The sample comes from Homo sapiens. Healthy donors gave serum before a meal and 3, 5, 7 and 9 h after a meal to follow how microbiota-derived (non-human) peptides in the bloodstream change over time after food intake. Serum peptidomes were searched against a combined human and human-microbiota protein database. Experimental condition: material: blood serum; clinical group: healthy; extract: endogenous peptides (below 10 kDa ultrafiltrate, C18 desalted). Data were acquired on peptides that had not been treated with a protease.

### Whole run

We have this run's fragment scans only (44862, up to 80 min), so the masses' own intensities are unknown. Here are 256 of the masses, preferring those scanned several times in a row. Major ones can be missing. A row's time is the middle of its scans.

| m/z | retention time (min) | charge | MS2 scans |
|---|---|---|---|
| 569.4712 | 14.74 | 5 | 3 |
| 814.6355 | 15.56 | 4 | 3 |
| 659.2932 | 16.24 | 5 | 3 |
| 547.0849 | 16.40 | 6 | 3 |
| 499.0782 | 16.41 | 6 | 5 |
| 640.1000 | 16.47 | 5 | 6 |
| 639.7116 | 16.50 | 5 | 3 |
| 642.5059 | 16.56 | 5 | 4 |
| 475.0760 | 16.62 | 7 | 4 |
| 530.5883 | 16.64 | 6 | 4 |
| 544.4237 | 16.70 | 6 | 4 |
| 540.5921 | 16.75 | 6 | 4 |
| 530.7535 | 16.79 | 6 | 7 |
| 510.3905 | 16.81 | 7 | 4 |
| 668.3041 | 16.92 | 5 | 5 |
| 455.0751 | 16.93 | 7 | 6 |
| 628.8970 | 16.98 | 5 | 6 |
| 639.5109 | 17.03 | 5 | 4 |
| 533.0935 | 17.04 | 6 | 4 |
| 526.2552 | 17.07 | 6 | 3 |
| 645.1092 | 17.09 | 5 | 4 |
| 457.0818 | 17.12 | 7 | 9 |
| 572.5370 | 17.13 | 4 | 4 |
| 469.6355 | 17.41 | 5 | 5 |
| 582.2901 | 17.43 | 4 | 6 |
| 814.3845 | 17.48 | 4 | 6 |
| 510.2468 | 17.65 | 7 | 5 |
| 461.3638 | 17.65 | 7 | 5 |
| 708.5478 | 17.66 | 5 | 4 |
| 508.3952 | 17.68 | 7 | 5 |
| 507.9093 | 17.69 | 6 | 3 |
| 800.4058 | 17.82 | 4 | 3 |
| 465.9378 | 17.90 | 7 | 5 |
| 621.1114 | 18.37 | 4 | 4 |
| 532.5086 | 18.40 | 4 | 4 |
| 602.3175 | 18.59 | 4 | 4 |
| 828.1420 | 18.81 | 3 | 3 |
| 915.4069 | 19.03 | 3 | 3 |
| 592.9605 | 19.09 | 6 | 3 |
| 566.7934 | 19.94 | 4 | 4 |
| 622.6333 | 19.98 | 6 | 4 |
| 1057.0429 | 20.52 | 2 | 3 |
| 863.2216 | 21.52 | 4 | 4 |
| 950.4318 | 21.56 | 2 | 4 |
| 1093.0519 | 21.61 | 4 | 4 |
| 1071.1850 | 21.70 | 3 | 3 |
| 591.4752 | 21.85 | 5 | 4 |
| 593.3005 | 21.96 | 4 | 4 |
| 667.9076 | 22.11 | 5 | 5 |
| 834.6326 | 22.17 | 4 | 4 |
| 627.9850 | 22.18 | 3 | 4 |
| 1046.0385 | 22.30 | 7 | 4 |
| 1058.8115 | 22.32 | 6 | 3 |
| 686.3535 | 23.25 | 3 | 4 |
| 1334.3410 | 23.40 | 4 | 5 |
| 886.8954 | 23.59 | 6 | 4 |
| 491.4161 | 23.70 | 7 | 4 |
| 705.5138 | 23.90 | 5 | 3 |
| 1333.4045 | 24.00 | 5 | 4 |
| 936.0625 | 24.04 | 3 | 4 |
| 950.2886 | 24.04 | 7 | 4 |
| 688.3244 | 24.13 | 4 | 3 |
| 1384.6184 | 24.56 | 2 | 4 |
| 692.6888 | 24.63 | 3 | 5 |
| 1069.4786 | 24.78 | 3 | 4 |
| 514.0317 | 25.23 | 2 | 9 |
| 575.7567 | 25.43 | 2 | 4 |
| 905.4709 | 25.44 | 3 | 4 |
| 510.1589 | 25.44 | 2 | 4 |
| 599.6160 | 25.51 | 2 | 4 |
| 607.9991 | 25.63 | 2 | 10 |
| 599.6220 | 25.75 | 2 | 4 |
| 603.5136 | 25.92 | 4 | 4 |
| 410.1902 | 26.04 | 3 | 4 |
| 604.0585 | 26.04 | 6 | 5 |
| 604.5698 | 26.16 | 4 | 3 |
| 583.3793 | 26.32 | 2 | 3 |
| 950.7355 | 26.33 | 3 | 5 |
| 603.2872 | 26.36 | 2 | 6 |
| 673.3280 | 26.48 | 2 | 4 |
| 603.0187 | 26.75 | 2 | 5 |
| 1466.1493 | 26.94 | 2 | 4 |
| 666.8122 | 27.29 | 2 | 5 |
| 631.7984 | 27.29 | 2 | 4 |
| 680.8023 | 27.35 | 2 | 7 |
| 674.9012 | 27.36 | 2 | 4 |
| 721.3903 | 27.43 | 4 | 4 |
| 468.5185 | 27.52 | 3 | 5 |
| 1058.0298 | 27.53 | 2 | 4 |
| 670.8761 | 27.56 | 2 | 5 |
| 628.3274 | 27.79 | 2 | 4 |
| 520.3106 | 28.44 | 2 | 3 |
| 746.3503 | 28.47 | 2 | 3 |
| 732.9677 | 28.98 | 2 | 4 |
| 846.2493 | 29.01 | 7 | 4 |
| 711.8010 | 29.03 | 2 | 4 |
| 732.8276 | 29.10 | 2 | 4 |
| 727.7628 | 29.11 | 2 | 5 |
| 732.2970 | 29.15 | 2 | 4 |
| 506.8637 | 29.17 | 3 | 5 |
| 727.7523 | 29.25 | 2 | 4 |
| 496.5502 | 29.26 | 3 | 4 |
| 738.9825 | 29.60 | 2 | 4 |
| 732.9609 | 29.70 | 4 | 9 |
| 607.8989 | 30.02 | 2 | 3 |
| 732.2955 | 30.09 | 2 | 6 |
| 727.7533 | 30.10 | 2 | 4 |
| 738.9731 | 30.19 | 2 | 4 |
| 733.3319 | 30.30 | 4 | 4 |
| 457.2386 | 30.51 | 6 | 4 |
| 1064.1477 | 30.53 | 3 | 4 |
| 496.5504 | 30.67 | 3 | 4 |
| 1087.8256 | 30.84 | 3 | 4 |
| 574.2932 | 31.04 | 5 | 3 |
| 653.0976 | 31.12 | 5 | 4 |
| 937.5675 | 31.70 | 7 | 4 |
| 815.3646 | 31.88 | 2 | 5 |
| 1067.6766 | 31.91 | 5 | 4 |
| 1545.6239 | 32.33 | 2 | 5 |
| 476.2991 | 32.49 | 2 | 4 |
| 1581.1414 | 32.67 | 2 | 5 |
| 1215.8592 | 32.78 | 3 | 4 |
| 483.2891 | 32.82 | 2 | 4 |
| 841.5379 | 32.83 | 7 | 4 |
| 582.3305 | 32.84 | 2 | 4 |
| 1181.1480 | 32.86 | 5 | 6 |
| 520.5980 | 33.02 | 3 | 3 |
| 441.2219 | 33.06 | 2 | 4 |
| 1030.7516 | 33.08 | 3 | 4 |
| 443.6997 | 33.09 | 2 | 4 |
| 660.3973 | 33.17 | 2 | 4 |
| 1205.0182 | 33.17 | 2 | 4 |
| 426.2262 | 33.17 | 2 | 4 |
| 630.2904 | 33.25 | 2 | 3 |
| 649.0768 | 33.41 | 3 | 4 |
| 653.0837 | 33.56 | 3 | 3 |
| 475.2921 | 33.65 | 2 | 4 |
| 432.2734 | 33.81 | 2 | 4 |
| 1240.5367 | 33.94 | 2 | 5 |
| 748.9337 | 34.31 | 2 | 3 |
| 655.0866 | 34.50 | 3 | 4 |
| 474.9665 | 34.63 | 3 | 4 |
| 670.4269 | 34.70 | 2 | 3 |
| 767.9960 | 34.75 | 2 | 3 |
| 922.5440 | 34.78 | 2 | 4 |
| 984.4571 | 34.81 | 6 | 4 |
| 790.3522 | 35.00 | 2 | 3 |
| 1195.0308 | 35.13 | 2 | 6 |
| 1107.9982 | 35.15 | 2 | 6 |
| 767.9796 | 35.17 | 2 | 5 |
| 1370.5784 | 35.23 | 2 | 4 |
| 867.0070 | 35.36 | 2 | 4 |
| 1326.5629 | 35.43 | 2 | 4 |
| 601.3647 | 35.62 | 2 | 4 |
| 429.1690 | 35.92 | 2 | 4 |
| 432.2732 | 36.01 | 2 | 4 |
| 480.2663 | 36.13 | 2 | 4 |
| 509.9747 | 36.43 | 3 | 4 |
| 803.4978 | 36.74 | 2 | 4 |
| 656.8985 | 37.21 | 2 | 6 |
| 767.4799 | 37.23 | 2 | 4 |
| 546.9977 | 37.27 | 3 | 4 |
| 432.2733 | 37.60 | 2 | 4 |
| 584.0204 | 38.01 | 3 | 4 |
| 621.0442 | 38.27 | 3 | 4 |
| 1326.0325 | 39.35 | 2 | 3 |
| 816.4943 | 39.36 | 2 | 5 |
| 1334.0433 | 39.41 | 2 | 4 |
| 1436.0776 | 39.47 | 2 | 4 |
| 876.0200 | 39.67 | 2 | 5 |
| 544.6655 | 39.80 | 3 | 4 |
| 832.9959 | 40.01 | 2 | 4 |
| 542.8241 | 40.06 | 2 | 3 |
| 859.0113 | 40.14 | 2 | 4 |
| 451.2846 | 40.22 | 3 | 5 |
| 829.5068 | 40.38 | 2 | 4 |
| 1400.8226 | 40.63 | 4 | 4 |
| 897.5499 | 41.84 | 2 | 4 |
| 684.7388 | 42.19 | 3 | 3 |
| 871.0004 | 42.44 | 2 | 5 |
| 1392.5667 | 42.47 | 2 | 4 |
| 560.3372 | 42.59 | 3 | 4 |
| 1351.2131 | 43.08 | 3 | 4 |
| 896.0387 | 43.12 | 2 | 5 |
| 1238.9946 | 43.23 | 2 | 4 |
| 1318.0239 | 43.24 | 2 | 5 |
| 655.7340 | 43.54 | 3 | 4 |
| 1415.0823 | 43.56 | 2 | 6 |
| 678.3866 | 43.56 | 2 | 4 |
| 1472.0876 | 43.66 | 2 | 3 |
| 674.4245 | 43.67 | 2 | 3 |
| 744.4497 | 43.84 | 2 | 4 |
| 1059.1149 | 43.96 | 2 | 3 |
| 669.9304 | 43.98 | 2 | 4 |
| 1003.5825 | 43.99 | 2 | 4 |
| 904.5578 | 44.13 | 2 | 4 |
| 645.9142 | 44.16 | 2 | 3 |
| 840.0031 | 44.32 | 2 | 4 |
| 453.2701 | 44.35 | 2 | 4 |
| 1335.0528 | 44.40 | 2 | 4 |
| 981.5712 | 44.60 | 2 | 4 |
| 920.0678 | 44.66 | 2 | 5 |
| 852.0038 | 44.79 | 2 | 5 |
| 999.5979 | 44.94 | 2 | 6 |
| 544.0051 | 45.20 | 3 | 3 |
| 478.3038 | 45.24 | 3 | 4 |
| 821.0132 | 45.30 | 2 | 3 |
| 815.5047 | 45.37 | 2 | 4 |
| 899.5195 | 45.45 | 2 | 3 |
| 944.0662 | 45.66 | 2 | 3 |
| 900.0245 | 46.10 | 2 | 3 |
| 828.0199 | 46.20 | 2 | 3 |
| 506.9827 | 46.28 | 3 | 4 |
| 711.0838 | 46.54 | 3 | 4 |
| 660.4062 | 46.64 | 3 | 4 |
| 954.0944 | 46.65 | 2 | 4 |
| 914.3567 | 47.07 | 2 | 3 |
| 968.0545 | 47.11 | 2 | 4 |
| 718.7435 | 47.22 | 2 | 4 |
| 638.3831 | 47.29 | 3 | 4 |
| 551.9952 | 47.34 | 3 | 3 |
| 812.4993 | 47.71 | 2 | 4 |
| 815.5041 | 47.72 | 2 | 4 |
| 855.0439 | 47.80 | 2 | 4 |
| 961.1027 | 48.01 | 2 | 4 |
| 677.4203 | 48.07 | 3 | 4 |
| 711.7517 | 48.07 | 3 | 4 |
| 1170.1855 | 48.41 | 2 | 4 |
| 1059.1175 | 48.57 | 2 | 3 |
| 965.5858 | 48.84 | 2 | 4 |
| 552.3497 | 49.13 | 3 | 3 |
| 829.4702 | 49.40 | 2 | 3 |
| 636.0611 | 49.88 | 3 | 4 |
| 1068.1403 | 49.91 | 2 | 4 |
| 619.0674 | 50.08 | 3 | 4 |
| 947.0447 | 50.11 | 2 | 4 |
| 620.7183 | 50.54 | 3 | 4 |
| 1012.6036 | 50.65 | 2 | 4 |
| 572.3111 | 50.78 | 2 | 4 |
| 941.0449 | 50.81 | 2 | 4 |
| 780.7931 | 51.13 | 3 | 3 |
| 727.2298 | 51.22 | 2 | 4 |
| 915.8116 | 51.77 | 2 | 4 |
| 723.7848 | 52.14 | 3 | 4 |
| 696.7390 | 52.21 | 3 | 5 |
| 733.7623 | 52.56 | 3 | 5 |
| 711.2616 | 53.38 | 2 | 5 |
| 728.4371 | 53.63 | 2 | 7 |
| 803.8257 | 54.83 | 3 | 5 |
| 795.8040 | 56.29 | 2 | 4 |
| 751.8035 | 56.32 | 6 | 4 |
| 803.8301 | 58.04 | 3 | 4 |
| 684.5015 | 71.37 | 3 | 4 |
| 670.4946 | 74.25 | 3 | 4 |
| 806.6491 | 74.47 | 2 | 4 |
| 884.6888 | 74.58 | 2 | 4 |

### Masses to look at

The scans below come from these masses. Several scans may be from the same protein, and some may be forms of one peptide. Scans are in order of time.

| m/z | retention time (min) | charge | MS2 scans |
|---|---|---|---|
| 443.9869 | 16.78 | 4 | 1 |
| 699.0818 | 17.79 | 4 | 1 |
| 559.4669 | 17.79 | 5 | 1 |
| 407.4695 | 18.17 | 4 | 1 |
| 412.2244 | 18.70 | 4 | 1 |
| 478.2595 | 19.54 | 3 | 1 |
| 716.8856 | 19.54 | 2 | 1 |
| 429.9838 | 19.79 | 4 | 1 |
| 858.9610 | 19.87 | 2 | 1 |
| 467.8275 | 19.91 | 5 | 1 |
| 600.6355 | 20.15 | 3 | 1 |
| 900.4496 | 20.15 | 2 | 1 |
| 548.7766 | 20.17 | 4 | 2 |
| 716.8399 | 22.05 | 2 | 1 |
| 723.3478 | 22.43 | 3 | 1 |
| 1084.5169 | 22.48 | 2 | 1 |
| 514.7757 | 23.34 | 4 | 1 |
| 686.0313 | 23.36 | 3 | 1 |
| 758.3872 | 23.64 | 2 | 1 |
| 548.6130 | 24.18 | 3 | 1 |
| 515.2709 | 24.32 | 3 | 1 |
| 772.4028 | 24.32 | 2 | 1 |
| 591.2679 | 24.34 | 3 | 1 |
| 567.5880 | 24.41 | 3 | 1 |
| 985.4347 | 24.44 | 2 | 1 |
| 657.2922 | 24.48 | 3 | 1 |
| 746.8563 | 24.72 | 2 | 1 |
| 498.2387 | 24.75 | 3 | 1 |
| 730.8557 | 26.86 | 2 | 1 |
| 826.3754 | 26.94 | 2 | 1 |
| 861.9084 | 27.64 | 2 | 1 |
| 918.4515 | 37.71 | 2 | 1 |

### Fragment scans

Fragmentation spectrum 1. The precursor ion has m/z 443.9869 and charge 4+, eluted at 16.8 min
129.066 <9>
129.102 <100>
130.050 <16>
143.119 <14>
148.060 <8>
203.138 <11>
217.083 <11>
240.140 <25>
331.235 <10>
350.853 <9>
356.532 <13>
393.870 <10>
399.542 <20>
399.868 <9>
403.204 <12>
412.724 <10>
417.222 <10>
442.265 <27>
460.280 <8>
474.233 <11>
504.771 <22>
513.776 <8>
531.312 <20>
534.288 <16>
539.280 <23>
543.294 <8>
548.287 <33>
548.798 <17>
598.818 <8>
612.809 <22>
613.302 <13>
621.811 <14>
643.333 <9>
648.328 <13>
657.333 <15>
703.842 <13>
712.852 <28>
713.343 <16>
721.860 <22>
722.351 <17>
Putative IDs:
#1 EQERKRAQSEAEKLA [strong, 90%]
Protein: Moesin (MSN, P26038)
Peak labels:
- y2 +LA, 203.138
- y3 +K, 331.235
- y4 +E, 460.280
- y5 +A, 531.312
- b8^2+, 513.776
- b10^2+ +SE, 621.811
- b11^2+ +A, 657.333
- b12^2+ +E, 721.860
- y4-18, 442.265
- y6-17, 643.333
- b8-18^2+, 504.771
- b9-18^2+, 548.287
- b10-18^2+, 612.809
- b10-17^2+, 613.302
- b11-18^2+, 648.328
- b12-18^2+, 712.852
- b12-17^2+, 713.343
- internal SE, 217.083

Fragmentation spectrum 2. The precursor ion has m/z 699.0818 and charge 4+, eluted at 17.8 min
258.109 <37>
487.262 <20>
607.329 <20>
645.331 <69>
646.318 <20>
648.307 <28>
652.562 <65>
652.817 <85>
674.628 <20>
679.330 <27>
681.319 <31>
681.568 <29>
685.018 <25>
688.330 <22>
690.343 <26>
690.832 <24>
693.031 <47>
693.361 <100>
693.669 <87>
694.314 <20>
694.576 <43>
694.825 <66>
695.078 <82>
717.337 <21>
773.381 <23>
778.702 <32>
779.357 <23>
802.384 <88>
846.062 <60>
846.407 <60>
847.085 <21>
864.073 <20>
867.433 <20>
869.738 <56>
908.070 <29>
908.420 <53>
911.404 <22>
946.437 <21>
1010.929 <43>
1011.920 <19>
Putative IDs:
#1 ADAMAKDRSEEERTTEAEKNERVQ [strong, 90%]
Protein: Moesin (MSN, P26038)
Peak labels:
- y5, 645.331
- y8^2+ +AEK, 487.262
- y11^2+ +TTE, 652.817
- y19^3+, 778.702
- y20^3+ +A, 802.384
- y21^3+ +M, 846.062
- y22^3+ +A, 869.738
- y22^4+, 652.562
- y23^3+ +D, 908.070
- y23^4+, 681.319
- b3 +ADA, 258.109
- b9, 946.437
- b18^2+, 1010.929
- p-18^4+, 694.576
- p-17^4+, 694.825
- y23^4+ isotope, 681.568
- p-17^4+ isotope, 695.078

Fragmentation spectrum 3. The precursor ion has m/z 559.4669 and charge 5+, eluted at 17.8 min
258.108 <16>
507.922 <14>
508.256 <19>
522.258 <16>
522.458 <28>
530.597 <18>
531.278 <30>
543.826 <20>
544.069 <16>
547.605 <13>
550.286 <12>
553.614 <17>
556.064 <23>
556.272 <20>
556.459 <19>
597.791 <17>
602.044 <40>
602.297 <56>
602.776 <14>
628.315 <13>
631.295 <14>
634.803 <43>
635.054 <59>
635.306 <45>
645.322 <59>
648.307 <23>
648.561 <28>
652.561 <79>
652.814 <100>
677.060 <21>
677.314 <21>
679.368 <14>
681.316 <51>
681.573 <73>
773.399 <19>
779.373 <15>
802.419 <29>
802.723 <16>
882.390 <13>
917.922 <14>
Same neutral mass as scan 2, in a different charge state and at about the same time. The peaks in common include that scan's b3, y5 and y11^2+.
Putative IDs:
#1 ADAMAKDRSEEERTTEAEKNERVQ [strong, 90%]
Protein: Moesin (MSN, P26038)
Peak labels:
- y4, 531.278
- y5 +N, 645.322
- y10^2+, 602.297
- y11^2+ +T, 652.814
- y13^3+ +ER, 530.597
- b3 +ADA, 258.108
- b11^2+, 602.776
- b17^3+, 631.295
- y5-17, 628.315
- p-17^5+, 556.064

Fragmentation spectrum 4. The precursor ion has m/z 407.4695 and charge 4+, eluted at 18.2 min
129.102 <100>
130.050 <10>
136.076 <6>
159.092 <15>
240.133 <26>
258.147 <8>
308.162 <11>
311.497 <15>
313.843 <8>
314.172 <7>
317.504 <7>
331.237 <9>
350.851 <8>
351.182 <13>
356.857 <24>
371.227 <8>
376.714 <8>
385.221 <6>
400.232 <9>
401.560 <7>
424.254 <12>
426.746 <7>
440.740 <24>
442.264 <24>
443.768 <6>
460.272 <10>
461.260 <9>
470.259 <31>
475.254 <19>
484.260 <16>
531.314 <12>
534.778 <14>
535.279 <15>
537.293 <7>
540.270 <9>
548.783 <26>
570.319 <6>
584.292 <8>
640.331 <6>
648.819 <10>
Relative to scan 1, the neutral mass is about 146.07 Da lighter. The peaks in common include scan 1's y3, y4 and y5. Shifted by that mass, divided by the ion's charge: scan 1's b8^2+ to 440.740 (b7^2+ here), b10^2+ to 548.783 (b9^2+ here), b11^2+ to 584.292 (b10^2+ here), b12^2+ to 648.819 (b11^2+ here).
Putative IDs:
#1 [Gln->pyro-Glu]-QERKRAQSEAEKLA [strong, 90%]
Protein: Moesin (MSN, P26038)
Peak labels:
- y3 +KLA, 331.237
- y4 +E, 460.272
- y5 +A, 531.314
- b6^2+, 376.714
- b7^2+ +Q, 440.740
- b8^2+ +S, 484.260
- b9^2+ +E, 548.783
- b10^2+ +A, 584.292
- b11^2+ +E, 648.819
- y4-18, 442.264
- b8-18^2+, 475.254
- b9-17^2+, 540.270
- internal EKL, 371.227

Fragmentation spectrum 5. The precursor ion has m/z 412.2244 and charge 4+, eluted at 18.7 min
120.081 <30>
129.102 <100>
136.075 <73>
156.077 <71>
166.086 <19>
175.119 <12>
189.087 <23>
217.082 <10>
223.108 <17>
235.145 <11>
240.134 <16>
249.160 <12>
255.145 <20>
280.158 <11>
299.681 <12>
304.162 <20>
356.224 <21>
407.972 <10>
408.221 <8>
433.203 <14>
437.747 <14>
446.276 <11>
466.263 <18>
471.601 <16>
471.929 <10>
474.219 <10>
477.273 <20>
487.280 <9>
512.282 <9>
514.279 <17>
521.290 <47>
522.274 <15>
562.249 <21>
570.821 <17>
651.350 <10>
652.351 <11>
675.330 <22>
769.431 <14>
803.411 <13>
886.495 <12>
Putative IDs:
#1 SEKEIQKKIEEER [very strong, 99%]
Protein: Nexilin (NEXN, Q0ZGT2)
Peak labels:
- y1 +R, 175.119
- y2 +E, 304.162
- y3 +E, 433.203
- y4 +E, 562.249
- y5 +I, 675.330
- y7^2+ +KK, 466.263
- y10^2+ +EIQ, 651.350
- y11^3+ +K, 477.273
- b2 +SE, 217.082
- b4 +KE, 474.219
- y8-18^2+, 521.290
- a2, 189.087
- p-17^4+, 407.972
- p-17^4+ isotope, 408.221

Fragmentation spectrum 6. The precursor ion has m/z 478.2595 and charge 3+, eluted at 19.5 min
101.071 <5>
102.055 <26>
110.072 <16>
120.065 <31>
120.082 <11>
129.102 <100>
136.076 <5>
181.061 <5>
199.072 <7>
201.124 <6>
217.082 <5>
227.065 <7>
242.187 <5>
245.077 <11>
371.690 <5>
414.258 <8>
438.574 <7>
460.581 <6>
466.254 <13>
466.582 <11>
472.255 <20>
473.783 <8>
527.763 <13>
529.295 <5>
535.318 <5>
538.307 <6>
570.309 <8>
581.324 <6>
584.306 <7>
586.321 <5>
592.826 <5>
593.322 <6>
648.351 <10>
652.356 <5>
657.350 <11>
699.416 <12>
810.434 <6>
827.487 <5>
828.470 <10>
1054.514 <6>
Putative IDs:
#1 EDLEKTRAELKT [very strong, 99%]
Protein: Moesin (MSN, P26038)
Peak labels:
- y1 +T, 120.065
- y8^2+, 473.783
- y9^2+ +E, 538.307
- y11^2+ +DL, 652.356
- b2 +ED, 245.077
- b8^2+, 472.255
- b11^2+ +ELK, 657.350
- y6-18, 699.416
- y9-18^2+, 529.295
- b2-18, 227.065
- b9-18, 1054.514
- b9-18^2+, 527.763
- b10-18^2+, 584.306
- b11-18^2+, 648.351
- a1, 102.055
- a2, 217.082
- internal LK, 242.187

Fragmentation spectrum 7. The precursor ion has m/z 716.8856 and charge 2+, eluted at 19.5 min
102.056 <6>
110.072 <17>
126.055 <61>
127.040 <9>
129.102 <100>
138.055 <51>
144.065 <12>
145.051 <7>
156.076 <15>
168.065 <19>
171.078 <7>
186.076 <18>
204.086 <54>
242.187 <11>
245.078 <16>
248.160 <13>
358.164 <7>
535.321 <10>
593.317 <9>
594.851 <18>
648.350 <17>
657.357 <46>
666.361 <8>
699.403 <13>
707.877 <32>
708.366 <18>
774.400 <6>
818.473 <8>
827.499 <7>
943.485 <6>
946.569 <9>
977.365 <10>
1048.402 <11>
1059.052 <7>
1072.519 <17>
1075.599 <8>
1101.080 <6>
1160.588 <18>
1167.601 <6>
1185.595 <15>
Putative IDs:
#1 EDLEKTRAELKT [very strong, 99%]
Protein: Moesin (MSN, P26038)
Peak labels:
- y2 +KT, 248.160
- y7, 818.473
- y8 +K, 946.569
- y9 +E, 1075.599
- y10^2+ +L, 594.851
- b2 +ED, 245.078
- b3 +L, 358.164
- b8, 943.485
- b9 +E, 1072.519
- b10 +L, 1185.595
- b10^2+, 593.317
- b11^2+ +K, 657.357
- y6-18, 699.403
- b10-18, 1167.601
- b11-18^2+, 648.350
- a1, 102.056
- p-18^2+, 707.877
- p-17^2+, 708.366

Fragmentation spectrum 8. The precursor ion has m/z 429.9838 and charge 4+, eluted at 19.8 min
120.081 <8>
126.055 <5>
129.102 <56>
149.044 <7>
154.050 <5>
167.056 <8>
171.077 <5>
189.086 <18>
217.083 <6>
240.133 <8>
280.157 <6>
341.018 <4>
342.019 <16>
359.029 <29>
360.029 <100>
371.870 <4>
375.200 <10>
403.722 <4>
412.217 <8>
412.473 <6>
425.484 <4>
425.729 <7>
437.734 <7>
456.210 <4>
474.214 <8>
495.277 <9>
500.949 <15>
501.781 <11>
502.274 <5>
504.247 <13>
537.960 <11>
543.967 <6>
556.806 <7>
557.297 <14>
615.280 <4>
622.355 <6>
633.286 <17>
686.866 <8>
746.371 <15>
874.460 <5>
Relative to scan 5, this peptide measures about 71.04 Da heavier. Shared peaks include scan 5's b2 and b4. Shifted by that mass, divided by the ion's charge: that scan's y2 to 375.200 (y3 here), y3 to 504.247 (y4 here), y4 to 633.286 (y5 here), y5 to 746.371 (y6 here), y7^2+ to 501.781 (y8^2+ here).
Putative IDs:
#1 SEKEIQKKIEEERA [very strong, 99%]
Protein: Nexilin (NEXN, Q0ZGT2)
Peak labels:
- y3 +ERA, 375.200
- y4 +E, 504.247
- y5 +E, 633.286
- y6 +I, 746.371
- y7 +K, 874.460
- y7^2+, 437.734
- y8^2+ +K, 501.781
- y10^2+ +IQ, 622.355
- y11^2+ +E, 686.866
- y12^3+ +K, 500.949
- y13^3+ +E, 543.967
- b2 +SE, 217.083
- b4 +KE, 474.214
- y5-18, 615.280
- y9-18^2+, 556.806
- y9-17^2+, 557.297
- b4-18, 456.210
- a2, 189.086
- p-18^4+, 425.484
- p-17^4+, 425.729

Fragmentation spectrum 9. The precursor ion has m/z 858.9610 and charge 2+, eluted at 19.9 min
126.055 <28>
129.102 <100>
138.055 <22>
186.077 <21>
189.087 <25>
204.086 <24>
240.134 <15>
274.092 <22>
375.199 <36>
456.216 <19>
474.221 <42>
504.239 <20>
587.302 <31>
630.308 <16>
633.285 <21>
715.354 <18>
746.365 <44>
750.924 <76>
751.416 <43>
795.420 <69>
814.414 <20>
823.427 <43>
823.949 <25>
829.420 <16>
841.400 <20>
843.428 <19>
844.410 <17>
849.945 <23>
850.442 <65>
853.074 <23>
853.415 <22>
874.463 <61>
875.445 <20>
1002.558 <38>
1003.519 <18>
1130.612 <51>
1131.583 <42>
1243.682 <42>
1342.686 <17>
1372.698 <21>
Same neutral mass as scan 8, at another charge and at about the same time. Recurring here: scan 8's b4, y3, y4, y5, y6 and y7.
Putative IDs:
#1 SEKEIQKKIEEERA [very strong, 99%]
Protein: Nexilin (NEXN, Q0ZGT2)
Peak labels:
- y3 +ERA, 375.199
- y4 +E, 504.239
- y5 +E, 633.285
- y6 +I, 746.365
- y7 +K, 874.463
- y8 +K, 1002.558
- y9 +Q, 1130.612
- y10 +I, 1243.682
- y12^2+ +KE, 750.924
- b4, 474.221
- b5 +I, 587.302
- b6 +Q, 715.354
- b4-18, 456.216
- a2, 189.087
- p-18^2+, 849.945
- p-17^2+, 850.442

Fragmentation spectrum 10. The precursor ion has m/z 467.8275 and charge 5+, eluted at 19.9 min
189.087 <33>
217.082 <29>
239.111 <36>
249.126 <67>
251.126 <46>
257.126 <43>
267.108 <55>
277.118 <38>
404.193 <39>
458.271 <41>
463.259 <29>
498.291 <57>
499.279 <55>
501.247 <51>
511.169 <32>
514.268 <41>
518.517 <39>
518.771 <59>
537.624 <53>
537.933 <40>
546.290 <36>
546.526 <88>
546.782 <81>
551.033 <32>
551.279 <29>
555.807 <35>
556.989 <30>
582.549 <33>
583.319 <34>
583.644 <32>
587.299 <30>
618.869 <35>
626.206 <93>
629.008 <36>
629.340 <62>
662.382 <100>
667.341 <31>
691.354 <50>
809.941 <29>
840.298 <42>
Putative IDs:
#1 HEEDDVDVRPARKSEAPFTH [strong, 90%]
Protein: Nexilin (NEXN, Q0ZGT2)
Peak labels:
- y2 +TH, 257.126
- y3 +F, 404.193
- y4 +P, 501.247
- y4^2+, 251.126
- y13^3+, 499.279
- y14^3+ +D, 537.624
- b2 +HE, 267.108
- b4 +ED, 511.169
- b5 +D, 626.206
- b7 +VD, 840.298
- a2, 239.111

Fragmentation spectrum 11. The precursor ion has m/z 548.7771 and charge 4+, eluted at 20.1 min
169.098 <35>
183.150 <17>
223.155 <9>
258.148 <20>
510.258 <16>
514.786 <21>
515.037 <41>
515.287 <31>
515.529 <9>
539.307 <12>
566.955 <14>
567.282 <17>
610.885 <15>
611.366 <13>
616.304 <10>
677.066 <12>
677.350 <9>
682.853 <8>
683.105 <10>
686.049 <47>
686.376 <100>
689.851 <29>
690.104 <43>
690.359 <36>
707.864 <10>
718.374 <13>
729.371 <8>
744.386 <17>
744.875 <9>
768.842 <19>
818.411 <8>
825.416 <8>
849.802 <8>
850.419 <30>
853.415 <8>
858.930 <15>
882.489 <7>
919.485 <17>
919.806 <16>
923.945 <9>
Putative IDs:
#1 VGPGPPAQTEAPGTIEFVADPAA [weak, 55%]
#2 something else [weak, 45%]
Protein: Tastin (TROAP, Q12815), if the peptide is right
Peak labels:
- y3 +PAA, 258.148
- y7, 690.359

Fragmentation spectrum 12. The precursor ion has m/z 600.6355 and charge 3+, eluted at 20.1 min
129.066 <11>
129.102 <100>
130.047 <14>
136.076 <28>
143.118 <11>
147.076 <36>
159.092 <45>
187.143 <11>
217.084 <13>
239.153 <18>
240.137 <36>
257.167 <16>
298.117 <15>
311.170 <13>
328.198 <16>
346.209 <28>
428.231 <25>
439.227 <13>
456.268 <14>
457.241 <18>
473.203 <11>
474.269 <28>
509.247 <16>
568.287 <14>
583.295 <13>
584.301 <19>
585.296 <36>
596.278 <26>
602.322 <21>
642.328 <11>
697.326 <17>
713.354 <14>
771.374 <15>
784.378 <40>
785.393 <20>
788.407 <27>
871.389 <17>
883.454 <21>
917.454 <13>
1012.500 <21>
Putative IDs:
#1 [Gln->pyro-Glu]-QKKESEAVEWQQKAQ [very strong, 99%]
Protein: Moesin (MSN, P26038)
Peak labels:
- y1 +Q, 147.076
- y3 +KA, 346.209
- y4 +Q, 474.269
- y5 +Q, 602.322
- y6 +W, 788.407
- y7 +E, 917.454
- b2 +[Gln->pyro-Glu]-QK, 240.137
- b5 +KES, 584.301
- b6 +E, 713.354
- b7 +A, 784.378
- b8 +V, 883.454
- b9 +E, 1012.500
- y1-18, 129.066
- y3-18, 328.198
- y4-17, 457.241
- y5-17, 585.296
- y6-17, 771.374
- internal ES, 217.084
- W immonium, 159.092

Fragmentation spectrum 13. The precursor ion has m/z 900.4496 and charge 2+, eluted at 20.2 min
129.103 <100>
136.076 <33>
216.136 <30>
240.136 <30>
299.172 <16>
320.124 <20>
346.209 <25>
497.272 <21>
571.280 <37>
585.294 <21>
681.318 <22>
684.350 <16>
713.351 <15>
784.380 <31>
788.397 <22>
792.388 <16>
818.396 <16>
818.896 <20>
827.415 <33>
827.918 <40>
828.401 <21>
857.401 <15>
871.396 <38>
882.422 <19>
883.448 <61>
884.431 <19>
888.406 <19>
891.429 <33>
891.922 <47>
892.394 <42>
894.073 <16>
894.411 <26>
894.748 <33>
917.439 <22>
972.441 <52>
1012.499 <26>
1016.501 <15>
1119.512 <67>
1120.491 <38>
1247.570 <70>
The same neutral mass as scan 12, in a different charge state and at about the same time. Shared peaks include that scan's b2, b6, b7, b8, b9, y3, y6 and y7.
Putative IDs:
#1 [Gln->pyro-Glu]-QKKESEAVEWQQKAQ [very strong, 99%]
Protein: Moesin (MSN, P26038)
Peak labels:
- y3 +KAQ, 346.209
- y6 +WQQ, 788.397
- y7 +E, 917.439
- y8 +V, 1016.501
- b2 +[Gln->pyro-Glu]-QK, 240.136
- b4 +KE, 497.272
- b6 +SE, 713.351
- b7 +A, 784.380
- b8 +V, 883.448
- b9 +E, 1012.499
- b14^2+, 827.415
- y5-17, 585.294
- b14-18^2+, 818.396
- b14-17^2+, 818.896
- p-18^2+, 891.429
- p-17^2+, 891.922
- b14^2+ isotope, 827.918

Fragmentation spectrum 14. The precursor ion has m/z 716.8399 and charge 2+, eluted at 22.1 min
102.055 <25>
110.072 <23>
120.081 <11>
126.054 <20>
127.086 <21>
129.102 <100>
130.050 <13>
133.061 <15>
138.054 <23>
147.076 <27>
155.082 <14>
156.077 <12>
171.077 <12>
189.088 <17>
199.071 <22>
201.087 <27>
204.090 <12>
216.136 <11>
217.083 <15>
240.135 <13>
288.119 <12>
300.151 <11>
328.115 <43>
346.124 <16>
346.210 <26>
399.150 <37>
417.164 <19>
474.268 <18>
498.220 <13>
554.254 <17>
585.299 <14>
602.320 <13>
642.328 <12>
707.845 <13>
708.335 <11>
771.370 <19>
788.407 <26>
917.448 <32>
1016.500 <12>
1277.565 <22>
Relative to scan 13, the neutral mass is about 367.22 Da lighter. Shared peaks include scan 13's y3, y6, y7 and y8. Shifted by that mass: that scan's b6 to 346.124 (b3 here), b7 to 417.164 (b4 here).
Putative IDs:
#1 ESEAVEWQQKAQ [very strong, 99%]
Protein: Moesin (MSN, P26038)
Peak labels:
- y1 +Q, 147.076
- y3 +KA, 346.210
- y4 +Q, 474.268
- y5 +Q, 602.320
- y6 +W, 788.407
- y7 +E, 917.448
- y8 +V, 1016.500
- b2 +ES, 217.083
- b3 +E, 346.124
- b4 +A, 417.164
- y1-17, 130.050
- y2-17, 201.087
- y5-17, 585.299
- y6-17, 771.370
- b2-18, 199.071
- b3-18, 328.115
- b4-18, 399.150
- b5-18, 498.220
- a1, 102.055
- a2, 189.088
- p-18^2+, 707.845
- p-17^2+, 708.335
- internal SEA, 288.119

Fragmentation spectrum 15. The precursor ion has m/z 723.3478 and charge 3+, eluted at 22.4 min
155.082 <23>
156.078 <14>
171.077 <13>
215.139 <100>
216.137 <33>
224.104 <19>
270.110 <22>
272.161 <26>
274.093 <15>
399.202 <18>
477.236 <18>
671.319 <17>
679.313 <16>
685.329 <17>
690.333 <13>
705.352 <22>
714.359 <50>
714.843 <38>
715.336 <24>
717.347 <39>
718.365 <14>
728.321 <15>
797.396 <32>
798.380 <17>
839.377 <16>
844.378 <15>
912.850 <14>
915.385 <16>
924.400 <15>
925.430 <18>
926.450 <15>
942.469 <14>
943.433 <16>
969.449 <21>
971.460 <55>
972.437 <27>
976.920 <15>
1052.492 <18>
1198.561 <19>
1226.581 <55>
Putative IDs:
#1 SSPEQRTGQPSAPGDTSVNGPV [weak, 60%]
#2 something else [weak, 40%]
Protein: Serine/threonine-protein phosphatase 6 regulatory subunit 3 (PPP6R3, Q5H9R7), if the peptide is right
Peak labels:
- y2 +PV, 215.139
- y3 +G, 272.161
- b6, 685.329
- b9 +TGQ, 971.460
- b12 +PSA, 1226.581
- y10-17, 925.430
- p-18^3+, 717.347
- internal PGD, 270.110

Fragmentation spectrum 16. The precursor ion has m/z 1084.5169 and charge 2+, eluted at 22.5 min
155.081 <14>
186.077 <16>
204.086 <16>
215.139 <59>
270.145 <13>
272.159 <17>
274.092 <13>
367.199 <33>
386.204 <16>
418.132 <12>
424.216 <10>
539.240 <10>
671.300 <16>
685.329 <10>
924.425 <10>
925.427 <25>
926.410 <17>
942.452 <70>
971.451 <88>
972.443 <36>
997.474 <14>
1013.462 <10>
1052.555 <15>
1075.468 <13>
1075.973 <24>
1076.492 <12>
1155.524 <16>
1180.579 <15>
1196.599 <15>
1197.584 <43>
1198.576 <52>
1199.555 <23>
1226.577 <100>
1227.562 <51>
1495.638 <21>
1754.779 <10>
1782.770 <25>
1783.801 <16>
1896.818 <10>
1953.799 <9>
Putative IDs:
#1 SSPEQRTGQPSAPGDTSVNGPV [strong, 90%]
Protein: Serine/threonine-protein phosphatase 6 regulatory subunit 3 (PPP6R3, Q5H9R7)
Peak labels:
- y2 +PV, 215.139
- y3 +G, 272.159
- y4 +N, 386.204
- y10, 942.452
- y13 +PSA, 1197.584
- y20^2+, 997.474
- b6, 685.329
- b9 +TGQ, 971.451
- b11 +PS, 1155.524
- b12 +A, 1226.577
- y10-17, 925.427
- a12, 1198.576
- internal PG, 155.081

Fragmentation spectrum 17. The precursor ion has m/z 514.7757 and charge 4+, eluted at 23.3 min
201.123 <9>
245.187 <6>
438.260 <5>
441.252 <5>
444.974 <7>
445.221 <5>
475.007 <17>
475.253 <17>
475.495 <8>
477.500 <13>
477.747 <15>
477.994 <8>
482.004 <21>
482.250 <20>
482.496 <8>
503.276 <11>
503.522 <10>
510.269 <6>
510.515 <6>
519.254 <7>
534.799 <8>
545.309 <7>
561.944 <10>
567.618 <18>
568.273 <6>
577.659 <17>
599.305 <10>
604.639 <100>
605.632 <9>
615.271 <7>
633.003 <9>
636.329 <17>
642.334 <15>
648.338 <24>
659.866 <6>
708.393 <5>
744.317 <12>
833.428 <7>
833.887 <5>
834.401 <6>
Putative IDs:
#1 AREEEEQRRIEEQKLL [strong, 90%]
Protein: Nexilin (NEXN, Q0ZGT2)
Peak labels:
- y2 +LL, 245.187
- y10^3+, 438.260
- b5, 615.271
- b6 +E, 744.317
- b12^3+, 519.254
- b13^3+ +Q, 561.944
- b14^3+ +K, 604.639
- b15^3+ +L, 642.334
- b13-17^2+, 833.887
- p-18^4+, 510.269
- p-17^4+, 510.515

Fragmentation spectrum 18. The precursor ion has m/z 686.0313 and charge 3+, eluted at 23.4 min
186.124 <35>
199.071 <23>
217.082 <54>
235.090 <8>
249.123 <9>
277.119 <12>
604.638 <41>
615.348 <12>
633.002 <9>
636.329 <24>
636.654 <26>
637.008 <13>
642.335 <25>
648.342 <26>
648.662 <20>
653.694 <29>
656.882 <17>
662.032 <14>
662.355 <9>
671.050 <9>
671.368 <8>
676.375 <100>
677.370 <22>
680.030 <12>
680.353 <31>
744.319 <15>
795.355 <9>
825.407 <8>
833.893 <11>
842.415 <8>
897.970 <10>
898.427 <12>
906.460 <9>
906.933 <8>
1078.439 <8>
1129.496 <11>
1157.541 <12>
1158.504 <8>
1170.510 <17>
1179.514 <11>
Putative IDs:
#1 AREEEEQRRIEEQKLL [weak, 60%]
#2 something else [weak, 40%]
Protein: Nexilin (NEXN, Q0ZGT2), if the peptide is right
Peak labels:
- y10^2+, 656.882
- y15^3+, 662.355
- b6, 744.319
- b13^2+, 842.415
- b14^2+ +K, 906.460
- b13-17^2+, 833.893
- p-18^3+, 680.030
- p-17^3+, 680.353

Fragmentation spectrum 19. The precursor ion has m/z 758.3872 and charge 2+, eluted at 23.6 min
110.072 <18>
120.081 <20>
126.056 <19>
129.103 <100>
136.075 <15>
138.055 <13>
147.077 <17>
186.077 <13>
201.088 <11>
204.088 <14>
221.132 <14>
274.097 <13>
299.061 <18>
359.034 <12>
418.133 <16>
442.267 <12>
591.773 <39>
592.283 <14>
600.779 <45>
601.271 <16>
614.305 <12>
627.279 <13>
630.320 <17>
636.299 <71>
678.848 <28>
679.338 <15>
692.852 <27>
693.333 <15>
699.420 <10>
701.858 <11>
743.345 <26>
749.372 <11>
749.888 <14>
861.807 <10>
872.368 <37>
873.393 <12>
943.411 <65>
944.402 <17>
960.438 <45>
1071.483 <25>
Putative IDs:
#1 ERQEAEEAKEALL [very strong, 98%]
Protein: Moesin (MSN, P26038)
Peak labels:
- b6, 743.345
- b7 +E, 872.368
- b8 +A, 943.411
- b10^2+ +KE, 600.779
- b11^2+ +A, 636.299
- b12^2+ +L, 692.852
- b10-18^2+, 591.773
- p-18^2+, 749.372
- p-17^2+, 749.888
- internal KEAL, 442.267

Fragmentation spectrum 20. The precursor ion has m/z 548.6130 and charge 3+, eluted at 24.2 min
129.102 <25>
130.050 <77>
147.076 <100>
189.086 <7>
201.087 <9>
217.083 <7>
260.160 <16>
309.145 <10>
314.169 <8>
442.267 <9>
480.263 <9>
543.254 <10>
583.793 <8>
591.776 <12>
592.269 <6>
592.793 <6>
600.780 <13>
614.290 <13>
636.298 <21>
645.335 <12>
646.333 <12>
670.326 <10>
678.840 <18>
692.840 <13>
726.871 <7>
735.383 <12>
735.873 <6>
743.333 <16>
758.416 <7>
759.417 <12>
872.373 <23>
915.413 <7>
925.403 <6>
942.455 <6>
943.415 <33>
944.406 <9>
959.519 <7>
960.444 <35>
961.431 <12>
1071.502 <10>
Relative to scan 19, the neutral mass is about 128.06 Da heavier. Shared peaks include that scan's b6, b7, b8, b10^2+, b11^2+ and b12^2+.
Putative IDs:
#1 ERQEAEEAKEALLQ [very strong, 99%]
Protein: Moesin (MSN, P26038)
Peak labels:
- y1 +Q, 147.076
- y2 +L, 260.160
- b4, 543.254
- b5 +A, 614.290
- b6 +E, 743.333
- b7 +E, 872.373
- b8 +A, 943.415
- b9 +K, 1071.502
- b10^2+ +E, 600.780
- b11^2+ +A, 636.298
- b12^2+ +L, 692.840
- y1-17, 130.050
- b8-18, 925.403
- b10-18^2+, 591.776
- b10-17^2+, 592.269
- a8, 915.413
- internal EA, 201.087
- internal KEAL, 442.267

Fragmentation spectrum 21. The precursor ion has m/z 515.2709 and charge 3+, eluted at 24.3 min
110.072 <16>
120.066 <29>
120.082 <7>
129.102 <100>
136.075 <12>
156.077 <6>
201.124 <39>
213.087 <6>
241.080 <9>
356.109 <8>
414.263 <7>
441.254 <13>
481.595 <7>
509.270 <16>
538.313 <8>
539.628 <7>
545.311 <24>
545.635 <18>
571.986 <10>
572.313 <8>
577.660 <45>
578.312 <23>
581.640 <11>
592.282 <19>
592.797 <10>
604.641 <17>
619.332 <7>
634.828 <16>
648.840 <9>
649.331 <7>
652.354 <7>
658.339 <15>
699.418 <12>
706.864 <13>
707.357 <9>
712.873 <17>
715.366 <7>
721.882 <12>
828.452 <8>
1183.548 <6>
Against scan 6, the neutral mass is about 111.03 Da heavier. The peaks in common include that scan's y1, y9^2+ and y11^2+. Moved by the same mass, divided by the ion's charge: scan 6's b2 to 356.109 (b3 here), b11^2+ to 712.873 (b12^2+ here).
Putative IDs:
#1 [Gln->pyro-Glu]-QEDLEKTRAELKT [strong, 90%]
Protein: Moesin (MSN, P26038)
Peak labels:
- y1 +T, 120.066
- y9^2+, 538.313
- y11^2+ +DL, 652.354
- b2 +[Gln->pyro-Glu]-QE, 241.080
- b3 +D, 356.109
- b10, 1183.548
- b10^2+, 592.282
- b12^2+ +LK, 712.873
- y6-18, 699.418
- a2, 213.087
- p-18^3+, 509.270

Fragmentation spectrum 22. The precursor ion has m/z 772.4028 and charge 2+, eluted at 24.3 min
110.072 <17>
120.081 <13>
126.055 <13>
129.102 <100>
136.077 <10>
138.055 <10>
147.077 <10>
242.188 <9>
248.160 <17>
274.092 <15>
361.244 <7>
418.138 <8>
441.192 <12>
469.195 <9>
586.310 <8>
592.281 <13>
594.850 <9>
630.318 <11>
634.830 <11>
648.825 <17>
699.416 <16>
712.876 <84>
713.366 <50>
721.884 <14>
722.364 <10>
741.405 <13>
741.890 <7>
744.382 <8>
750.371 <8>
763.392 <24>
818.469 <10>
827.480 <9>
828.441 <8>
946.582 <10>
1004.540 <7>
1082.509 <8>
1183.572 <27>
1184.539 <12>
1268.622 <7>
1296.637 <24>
The same neutral mass as scan 21, in a different charge state and at about the same time. Shared peaks include that scan's b10, b10^2+ and b12^2+.
Putative IDs:
#1 [Gln->pyro-Glu]-QEDLEKTRAELKT [very strong, 99%]
Protein: Moesin (MSN, P26038)
Peak labels:
- y2 +KT, 248.160
- y3 +L, 361.244
- y7, 818.469
- y8 +K, 946.582
- y10^2+ +LE, 594.850
- b4, 469.195
- b10, 1183.572
- b10^2+, 592.281
- b11 +L, 1296.637
- b11^2+, 648.825
- b12^2+ +K, 712.876
- y6-18, 699.416
- p-18^2+, 763.392

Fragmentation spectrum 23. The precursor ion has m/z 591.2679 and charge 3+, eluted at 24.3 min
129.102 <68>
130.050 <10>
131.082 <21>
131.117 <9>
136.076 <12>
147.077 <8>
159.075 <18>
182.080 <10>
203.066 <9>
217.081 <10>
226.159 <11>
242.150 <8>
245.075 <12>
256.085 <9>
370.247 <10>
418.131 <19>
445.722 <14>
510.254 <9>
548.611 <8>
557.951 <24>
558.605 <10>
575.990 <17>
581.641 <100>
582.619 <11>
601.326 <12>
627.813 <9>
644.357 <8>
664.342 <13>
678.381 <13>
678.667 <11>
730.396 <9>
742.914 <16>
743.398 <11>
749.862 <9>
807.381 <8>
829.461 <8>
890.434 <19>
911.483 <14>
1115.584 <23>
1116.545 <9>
Putative IDs:
#1 ASDDEEDVSSKVEKAY [strong, 90%]
Protein: Nexilin (NEXN, Q0ZGT2)
Peak labels:
- y1 +Y, 182.080
- y4 +EKA, 510.254
- y8, 911.483
- y11^2+ +EDV, 627.813
- b2 +AS, 159.075
- a2, 131.082
- Y immonium, 136.076

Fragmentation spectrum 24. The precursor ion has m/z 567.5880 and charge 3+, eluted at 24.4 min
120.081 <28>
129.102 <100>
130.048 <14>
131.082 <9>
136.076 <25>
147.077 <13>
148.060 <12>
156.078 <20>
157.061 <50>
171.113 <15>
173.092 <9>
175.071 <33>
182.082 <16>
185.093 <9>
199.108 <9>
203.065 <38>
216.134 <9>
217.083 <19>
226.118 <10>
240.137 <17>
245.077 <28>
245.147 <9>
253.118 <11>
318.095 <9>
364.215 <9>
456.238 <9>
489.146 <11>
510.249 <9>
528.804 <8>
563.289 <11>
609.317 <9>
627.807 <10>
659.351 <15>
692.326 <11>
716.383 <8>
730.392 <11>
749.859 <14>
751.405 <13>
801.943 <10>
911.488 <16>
Relative to scan 23, this peptide measures about 71.04 Da lighter. Shared peaks include that scan's y1, y4, y8 and y11^2+.
Putative IDs:
#1 SDDEEDVSSKVEKAY [very strong, 99%]
Protein: Nexilin (NEXN, Q0ZGT2)
Peak labels:
- y1 +Y, 182.082
- y2 +A, 253.118
- y4 +EK, 510.249
- y5 +V, 609.317
- y8 +SSK, 911.488
- y8^2+, 456.238
- y10^2+ +DV, 563.289
- y11^2+ +E, 627.807
- y12^2+ +E, 692.326
- y13^2+ +D, 749.859
- b2 +SD, 203.065
- b3 +D, 318.095
- a2, 175.071
- internal DDEE, 489.146
- Y immonium, 136.076

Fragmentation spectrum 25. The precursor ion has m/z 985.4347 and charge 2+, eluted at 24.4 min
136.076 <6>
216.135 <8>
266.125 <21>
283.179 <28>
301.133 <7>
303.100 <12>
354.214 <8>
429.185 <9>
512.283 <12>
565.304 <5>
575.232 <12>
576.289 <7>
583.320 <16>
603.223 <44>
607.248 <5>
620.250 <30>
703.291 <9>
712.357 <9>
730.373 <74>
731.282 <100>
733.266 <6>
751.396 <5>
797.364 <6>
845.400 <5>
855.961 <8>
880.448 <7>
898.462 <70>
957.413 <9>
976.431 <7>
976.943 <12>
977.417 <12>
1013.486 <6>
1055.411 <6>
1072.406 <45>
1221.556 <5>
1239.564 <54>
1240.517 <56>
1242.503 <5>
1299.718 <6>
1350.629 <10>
Putative IDs:
#1 [Acetyl]-MEYHQPEDPAPGKAGTAE [strong, 90%]
Protein: Ubiquitin carboxyl-terminal hydrolase MINDY-1 (MINDY1, Q8N5J2)
Peak labels:
- y6, 576.289
- y8 +PG, 730.373
- y10 +PA, 898.462
- y11 +D, 1013.486
- y13 +PE, 1239.564
- b2 +[Acetyl]-ME, 303.100
- b4 +YH, 603.223
- b5 +Q, 731.282
- b8 +PED, 1072.406
- b10 +PA, 1240.517
- b14^2+, 797.364
- y8-18, 712.357
- y10-18, 880.448
- y13-18, 1221.556
- y14-17, 1350.629
- a4, 575.232
- a5, 703.291
- p-18^2+, 976.431
- internal HQ, 266.125
- internal PGK, 283.179
- internal APGK, 354.214
- internal YHQ, 429.185
- internal PGKAGT, 512.283
- Y immonium, 136.076

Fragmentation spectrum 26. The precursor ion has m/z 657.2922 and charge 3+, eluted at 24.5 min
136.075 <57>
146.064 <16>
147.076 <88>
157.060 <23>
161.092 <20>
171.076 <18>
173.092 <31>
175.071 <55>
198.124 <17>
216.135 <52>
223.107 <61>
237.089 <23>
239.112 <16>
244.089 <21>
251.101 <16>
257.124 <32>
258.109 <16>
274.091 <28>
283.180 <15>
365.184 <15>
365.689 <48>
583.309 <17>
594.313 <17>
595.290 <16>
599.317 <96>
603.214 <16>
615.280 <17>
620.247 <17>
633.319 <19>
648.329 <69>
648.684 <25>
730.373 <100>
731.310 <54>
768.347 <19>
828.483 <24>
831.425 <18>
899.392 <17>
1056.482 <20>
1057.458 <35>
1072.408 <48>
Putative IDs:
#1 [Acetyl]-MEYHQPEDPAPGKAGTAE [weak, 60%]
#2 something else [weak, 40%]
Protein: Ubiquitin carboxyl-terminal hydrolase MINDY-1 (MINDY1, Q8N5J2), if the peptide is right
Peak labels:
- y7, 633.319
- y8 +P, 730.373
- y8^2+, 365.689
- b8, 1072.408
- a1, 146.064
- Y immonium, 136.075

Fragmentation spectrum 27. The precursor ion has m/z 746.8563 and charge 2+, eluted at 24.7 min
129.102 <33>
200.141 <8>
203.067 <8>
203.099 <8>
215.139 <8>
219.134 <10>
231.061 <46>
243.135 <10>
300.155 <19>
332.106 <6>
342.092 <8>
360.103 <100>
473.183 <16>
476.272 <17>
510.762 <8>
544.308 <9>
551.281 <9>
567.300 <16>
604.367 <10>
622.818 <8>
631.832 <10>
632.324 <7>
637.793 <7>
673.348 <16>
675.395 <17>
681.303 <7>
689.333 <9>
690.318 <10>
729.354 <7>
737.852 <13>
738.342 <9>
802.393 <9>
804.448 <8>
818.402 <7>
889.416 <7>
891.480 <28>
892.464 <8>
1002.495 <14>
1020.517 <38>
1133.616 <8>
Putative IDs:
#1 DDEIESEAKKESL [very strong, 99%]
Protein: Nexilin (NEXN, Q0ZGT2)
Peak labels:
- y2 +SL, 219.134
- y4 +KE, 476.272
- y5 +K, 604.367
- y6 +A, 675.395
- y7 +E, 804.448
- y8 +S, 891.480
- y9 +E, 1020.517
- y9^2+, 510.762
- y10 +I, 1133.616
- y10^2+, 567.300
- y11^2+ +E, 631.832
- y12^2+ +D, 689.333
- b2 +DD, 231.061
- b3 +E, 360.103
- b4 +I, 473.183
- b11^2+, 637.793
- b12^2+ +S, 681.303
- y9-18, 1002.495
- y11-18^2+, 622.818
- b3-18, 342.092
- a2, 203.067
- a3, 332.106
- p-18^2+, 737.852
- p-17^2+, 738.342
- internal EI-28, 215.139
- internal EI, 243.135

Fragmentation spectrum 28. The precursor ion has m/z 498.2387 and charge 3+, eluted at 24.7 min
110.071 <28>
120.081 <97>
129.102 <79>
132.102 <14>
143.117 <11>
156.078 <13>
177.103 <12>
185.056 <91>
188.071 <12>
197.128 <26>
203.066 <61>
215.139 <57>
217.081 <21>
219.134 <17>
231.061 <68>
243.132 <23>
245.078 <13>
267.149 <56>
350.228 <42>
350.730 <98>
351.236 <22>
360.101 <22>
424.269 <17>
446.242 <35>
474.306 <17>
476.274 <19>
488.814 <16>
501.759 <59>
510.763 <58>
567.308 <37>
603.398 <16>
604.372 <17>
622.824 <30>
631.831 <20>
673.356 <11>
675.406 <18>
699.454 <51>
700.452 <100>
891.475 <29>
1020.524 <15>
The same neutral mass as scan 27, in a different charge state and at about the same time. The peaks in common include that scan's y4, y5, y6, y8, y9, y9^2+, y10^2+ and y11^2+.
Putative IDs:
#1 DDEIESEAKKESL [very strong, 99%]
Protein: Nexilin (NEXN, Q0ZGT2)
Peak labels:
- y1 +L, 132.102
- y2 +S, 219.134
- y4 +KE, 476.274
- y5 +K, 604.372
- y6 +A, 675.406
- y8 +SE, 891.475
- y8^2+, 446.242
- y9 +E, 1020.524
- y9^2+, 510.763
- y10^2+ +I, 567.308
- y11^2+ +E, 631.831
- b2 +DD, 231.061
- b3 +E, 360.101
- y9-18^2+, 501.759
- y11-18^2+, 622.824
- a2, 203.066

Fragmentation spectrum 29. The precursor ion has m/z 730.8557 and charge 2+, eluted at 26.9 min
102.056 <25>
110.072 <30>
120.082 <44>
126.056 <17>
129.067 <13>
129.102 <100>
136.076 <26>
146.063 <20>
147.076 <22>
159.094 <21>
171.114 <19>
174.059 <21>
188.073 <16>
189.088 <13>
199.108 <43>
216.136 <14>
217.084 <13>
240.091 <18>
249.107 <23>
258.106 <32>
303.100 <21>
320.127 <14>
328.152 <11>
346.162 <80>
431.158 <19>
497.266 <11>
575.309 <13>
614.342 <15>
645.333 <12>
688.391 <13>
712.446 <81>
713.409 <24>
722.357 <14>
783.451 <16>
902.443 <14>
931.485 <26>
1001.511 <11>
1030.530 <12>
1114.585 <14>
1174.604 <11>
Putative IDs:
#1 [Acetyl]-MEQVNELKEKGN [very strong, 99%]
Protein: Stress-induced-phosphoprotein 1 (STIP1, P31948)
Peak labels:
- y5, 575.309
- y6 +L, 688.391
- y8 +NE, 931.485
- b1 +[Acetyl]-M, 174.059
- b2 +E, 303.100
- b3 +Q, 431.158
- a1, 146.063
- p-17^2+, 722.357
- E immonium, 102.056

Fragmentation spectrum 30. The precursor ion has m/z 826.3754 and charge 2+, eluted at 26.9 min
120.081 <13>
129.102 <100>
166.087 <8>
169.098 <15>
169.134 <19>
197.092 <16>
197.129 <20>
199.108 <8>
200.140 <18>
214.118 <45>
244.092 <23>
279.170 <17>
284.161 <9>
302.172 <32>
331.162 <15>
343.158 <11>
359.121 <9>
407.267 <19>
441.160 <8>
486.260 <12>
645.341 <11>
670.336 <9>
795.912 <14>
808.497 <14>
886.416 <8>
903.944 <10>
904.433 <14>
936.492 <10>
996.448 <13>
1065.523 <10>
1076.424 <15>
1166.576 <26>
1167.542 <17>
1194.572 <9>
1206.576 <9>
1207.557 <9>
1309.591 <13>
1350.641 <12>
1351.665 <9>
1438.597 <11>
Putative IDs:
#1 VNEDEENQDTAKIF [very strong, 99%]
Protein: Nexilin (NEXN, Q0ZGT2)
Peak labels:
- y1 +F, 166.087
- y2 +I, 279.170
- y3 +K, 407.267
- y8, 936.492
- y9 +E, 1065.523
- y10 +E, 1194.572
- y11 +D, 1309.591
- b2 +VN, 214.118
- b3 +E, 343.158
- b2-17, 197.092
- b4-17, 441.160
- internal NED, 359.121
- F immonium, 120.081

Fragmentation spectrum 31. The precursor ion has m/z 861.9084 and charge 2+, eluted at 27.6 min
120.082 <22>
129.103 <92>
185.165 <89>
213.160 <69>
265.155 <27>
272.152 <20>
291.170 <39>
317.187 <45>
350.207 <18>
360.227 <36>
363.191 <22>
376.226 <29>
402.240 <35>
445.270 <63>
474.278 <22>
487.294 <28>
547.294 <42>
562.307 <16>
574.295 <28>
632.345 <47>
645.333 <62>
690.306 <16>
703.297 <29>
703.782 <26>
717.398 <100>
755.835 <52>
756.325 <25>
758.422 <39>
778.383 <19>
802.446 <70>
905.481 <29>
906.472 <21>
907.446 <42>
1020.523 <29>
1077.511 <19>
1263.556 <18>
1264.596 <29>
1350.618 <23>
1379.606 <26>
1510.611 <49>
Putative IDs:
#1 LVMDDEIESEAKKES [very strong, 99%]
Protein: Nexilin (NEXN, Q0ZGT2)
Peak labels:
- y3 +KES, 363.191
- y7, 778.383
- y8 +E, 907.446
- y9 +I, 1020.523
- y11 +DE, 1264.596
- y12 +D, 1379.606
- y12^2+, 690.306
- y13^2+ +M, 755.835
- b2 +LV, 213.160
- b6, 703.297
- a2, 185.165

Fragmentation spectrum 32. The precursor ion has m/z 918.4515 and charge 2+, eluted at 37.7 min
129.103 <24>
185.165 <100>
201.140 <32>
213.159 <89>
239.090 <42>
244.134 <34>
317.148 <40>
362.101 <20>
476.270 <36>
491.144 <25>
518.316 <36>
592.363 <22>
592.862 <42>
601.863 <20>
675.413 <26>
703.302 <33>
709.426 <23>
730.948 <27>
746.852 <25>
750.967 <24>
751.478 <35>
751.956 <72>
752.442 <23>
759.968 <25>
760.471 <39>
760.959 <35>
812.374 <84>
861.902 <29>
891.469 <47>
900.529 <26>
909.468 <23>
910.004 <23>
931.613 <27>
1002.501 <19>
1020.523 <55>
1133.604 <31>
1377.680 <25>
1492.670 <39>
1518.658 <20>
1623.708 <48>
Against scan 31, this peptide measures about 113.09 Da heavier. Shared peaks include that scan's b2 and b6. Shifted by that mass: that scan's y3 to 476.270 (y4 here), y7 to 891.469 (y8 here), y8 to 1020.523 (y9 here), y9 to 1133.604 (y10 here), y11 to 1377.680 (y12 here).
Putative IDs:
#1 LVMDDEIESEAKKESL [very strong, 99%]
Protein: Nexilin (NEXN, Q0ZGT2)
Peak labels:
- y4, 476.270
- y6 +AK, 675.413
- y8 +SE, 891.469
- y9 +E, 1020.523
- y10 +I, 1133.604
- y12 +DE, 1377.680
- y13^2+ +D, 746.852
- y14^2+ +M, 812.374
- y15^2+ +V, 861.902
- b2 +LV, 213.159
- b6, 703.302
- y9-18, 1002.501
- a2, 185.165
- internal MDD, 362.101
- internal MDDE, 491.144

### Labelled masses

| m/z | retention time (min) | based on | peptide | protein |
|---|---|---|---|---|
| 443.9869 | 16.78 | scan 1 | EQERKRAQSEAEKLA | MSN |
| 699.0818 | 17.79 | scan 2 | ADAMAKDRSEEERTTEAEKNERVQ | MSN |
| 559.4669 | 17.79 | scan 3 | ADAMAKDRSEEERTTEAEKNERVQ | MSN |
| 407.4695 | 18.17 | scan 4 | [Gln->pyro-Glu]-QERKRAQSEAEKLA | MSN |
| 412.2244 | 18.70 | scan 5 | SEKEIQKKIEEER | NEXN |
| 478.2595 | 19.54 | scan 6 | EDLEKTRAELKT | MSN |
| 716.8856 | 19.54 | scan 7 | EDLEKTRAELKT | MSN |
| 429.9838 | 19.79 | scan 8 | SEKEIQKKIEEERA | NEXN |
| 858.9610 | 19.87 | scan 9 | SEKEIQKKIEEERA | NEXN |
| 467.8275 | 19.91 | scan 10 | HEEDDVDVRPARKSEAPFTH | NEXN |
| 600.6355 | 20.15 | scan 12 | [Gln->pyro-Glu]-QKKESEAVEWQQKAQ | MSN |
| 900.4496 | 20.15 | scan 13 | [Gln->pyro-Glu]-QKKESEAVEWQQKAQ | MSN |
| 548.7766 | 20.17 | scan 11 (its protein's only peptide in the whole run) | VGPGPPAQTEAPGTIEFVADPAA (uncertain) | TROAP, if the peptide is right (rests on one peptide) |
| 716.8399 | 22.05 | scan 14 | ESEAVEWQQKAQ | MSN |
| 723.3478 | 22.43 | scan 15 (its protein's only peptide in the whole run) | SSPEQRTGQPSAPGDTSVNGPV (uncertain) | PPP6R3, if the peptide is right (rests on one peptide) |
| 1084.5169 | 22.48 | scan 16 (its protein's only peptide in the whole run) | SSPEQRTGQPSAPGDTSVNGPV | PPP6R3 (rests on one peptide) |
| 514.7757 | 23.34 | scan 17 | AREEEEQRRIEEQKLL | NEXN |
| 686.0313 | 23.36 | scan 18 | AREEEEQRRIEEQKLL (uncertain) | NEXN, if the peptide is right |
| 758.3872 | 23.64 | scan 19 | ERQEAEEAKEALL | MSN |
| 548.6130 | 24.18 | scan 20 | ERQEAEEAKEALLQ | MSN |
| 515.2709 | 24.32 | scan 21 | [Gln->pyro-Glu]-QEDLEKTRAELKT | MSN |
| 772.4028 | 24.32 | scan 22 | [Gln->pyro-Glu]-QEDLEKTRAELKT | MSN |
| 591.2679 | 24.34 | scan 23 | ASDDEEDVSSKVEKAY | NEXN |
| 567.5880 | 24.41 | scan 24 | SDDEEDVSSKVEKAY | NEXN |
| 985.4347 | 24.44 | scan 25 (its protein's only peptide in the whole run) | [Acetyl]-MEYHQPEDPAPGKAGTAE | MINDY1 (rests on one peptide) |
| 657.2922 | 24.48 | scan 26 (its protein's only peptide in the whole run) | [Acetyl]-MEYHQPEDPAPGKAGTAE (uncertain) | MINDY1, if the peptide is right (rests on one peptide) |
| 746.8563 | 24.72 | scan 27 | DDEIESEAKKESL | NEXN |
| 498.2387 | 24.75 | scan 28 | DDEIESEAKKESL | NEXN |
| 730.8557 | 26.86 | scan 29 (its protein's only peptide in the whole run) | [Acetyl]-MEQVNELKEKGN | STIP1 (rests on one peptide) |
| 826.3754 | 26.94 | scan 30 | VNEDEENQDTAKIF | NEXN |
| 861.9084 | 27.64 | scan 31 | LVMDDEIESEAKKES | NEXN |
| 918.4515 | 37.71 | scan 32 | LVMDDEIESEAKKESL | NEXN |

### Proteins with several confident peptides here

- Scans 1, 2, 3, 4, 6, 7, 12, 13, 14, 19, 20, 21 and 22: 9 peptides of Moesin (MSN, P26038). These scans cover residues 376-390, 392-405, 436-450, 453-465 and 496-519 of its 577 residues.
- Scans 5, 8, 9, 10, 17, 23, 24, 27, 28, 30, 31 and 32: 10 peptides of Nexilin (NEXN, Q0ZGT2). These scans cover residues 79-94, 227-242, 289-302, 459-472, 490-509 and 523-538 of its 675 residues. Scan 18 may belong here too.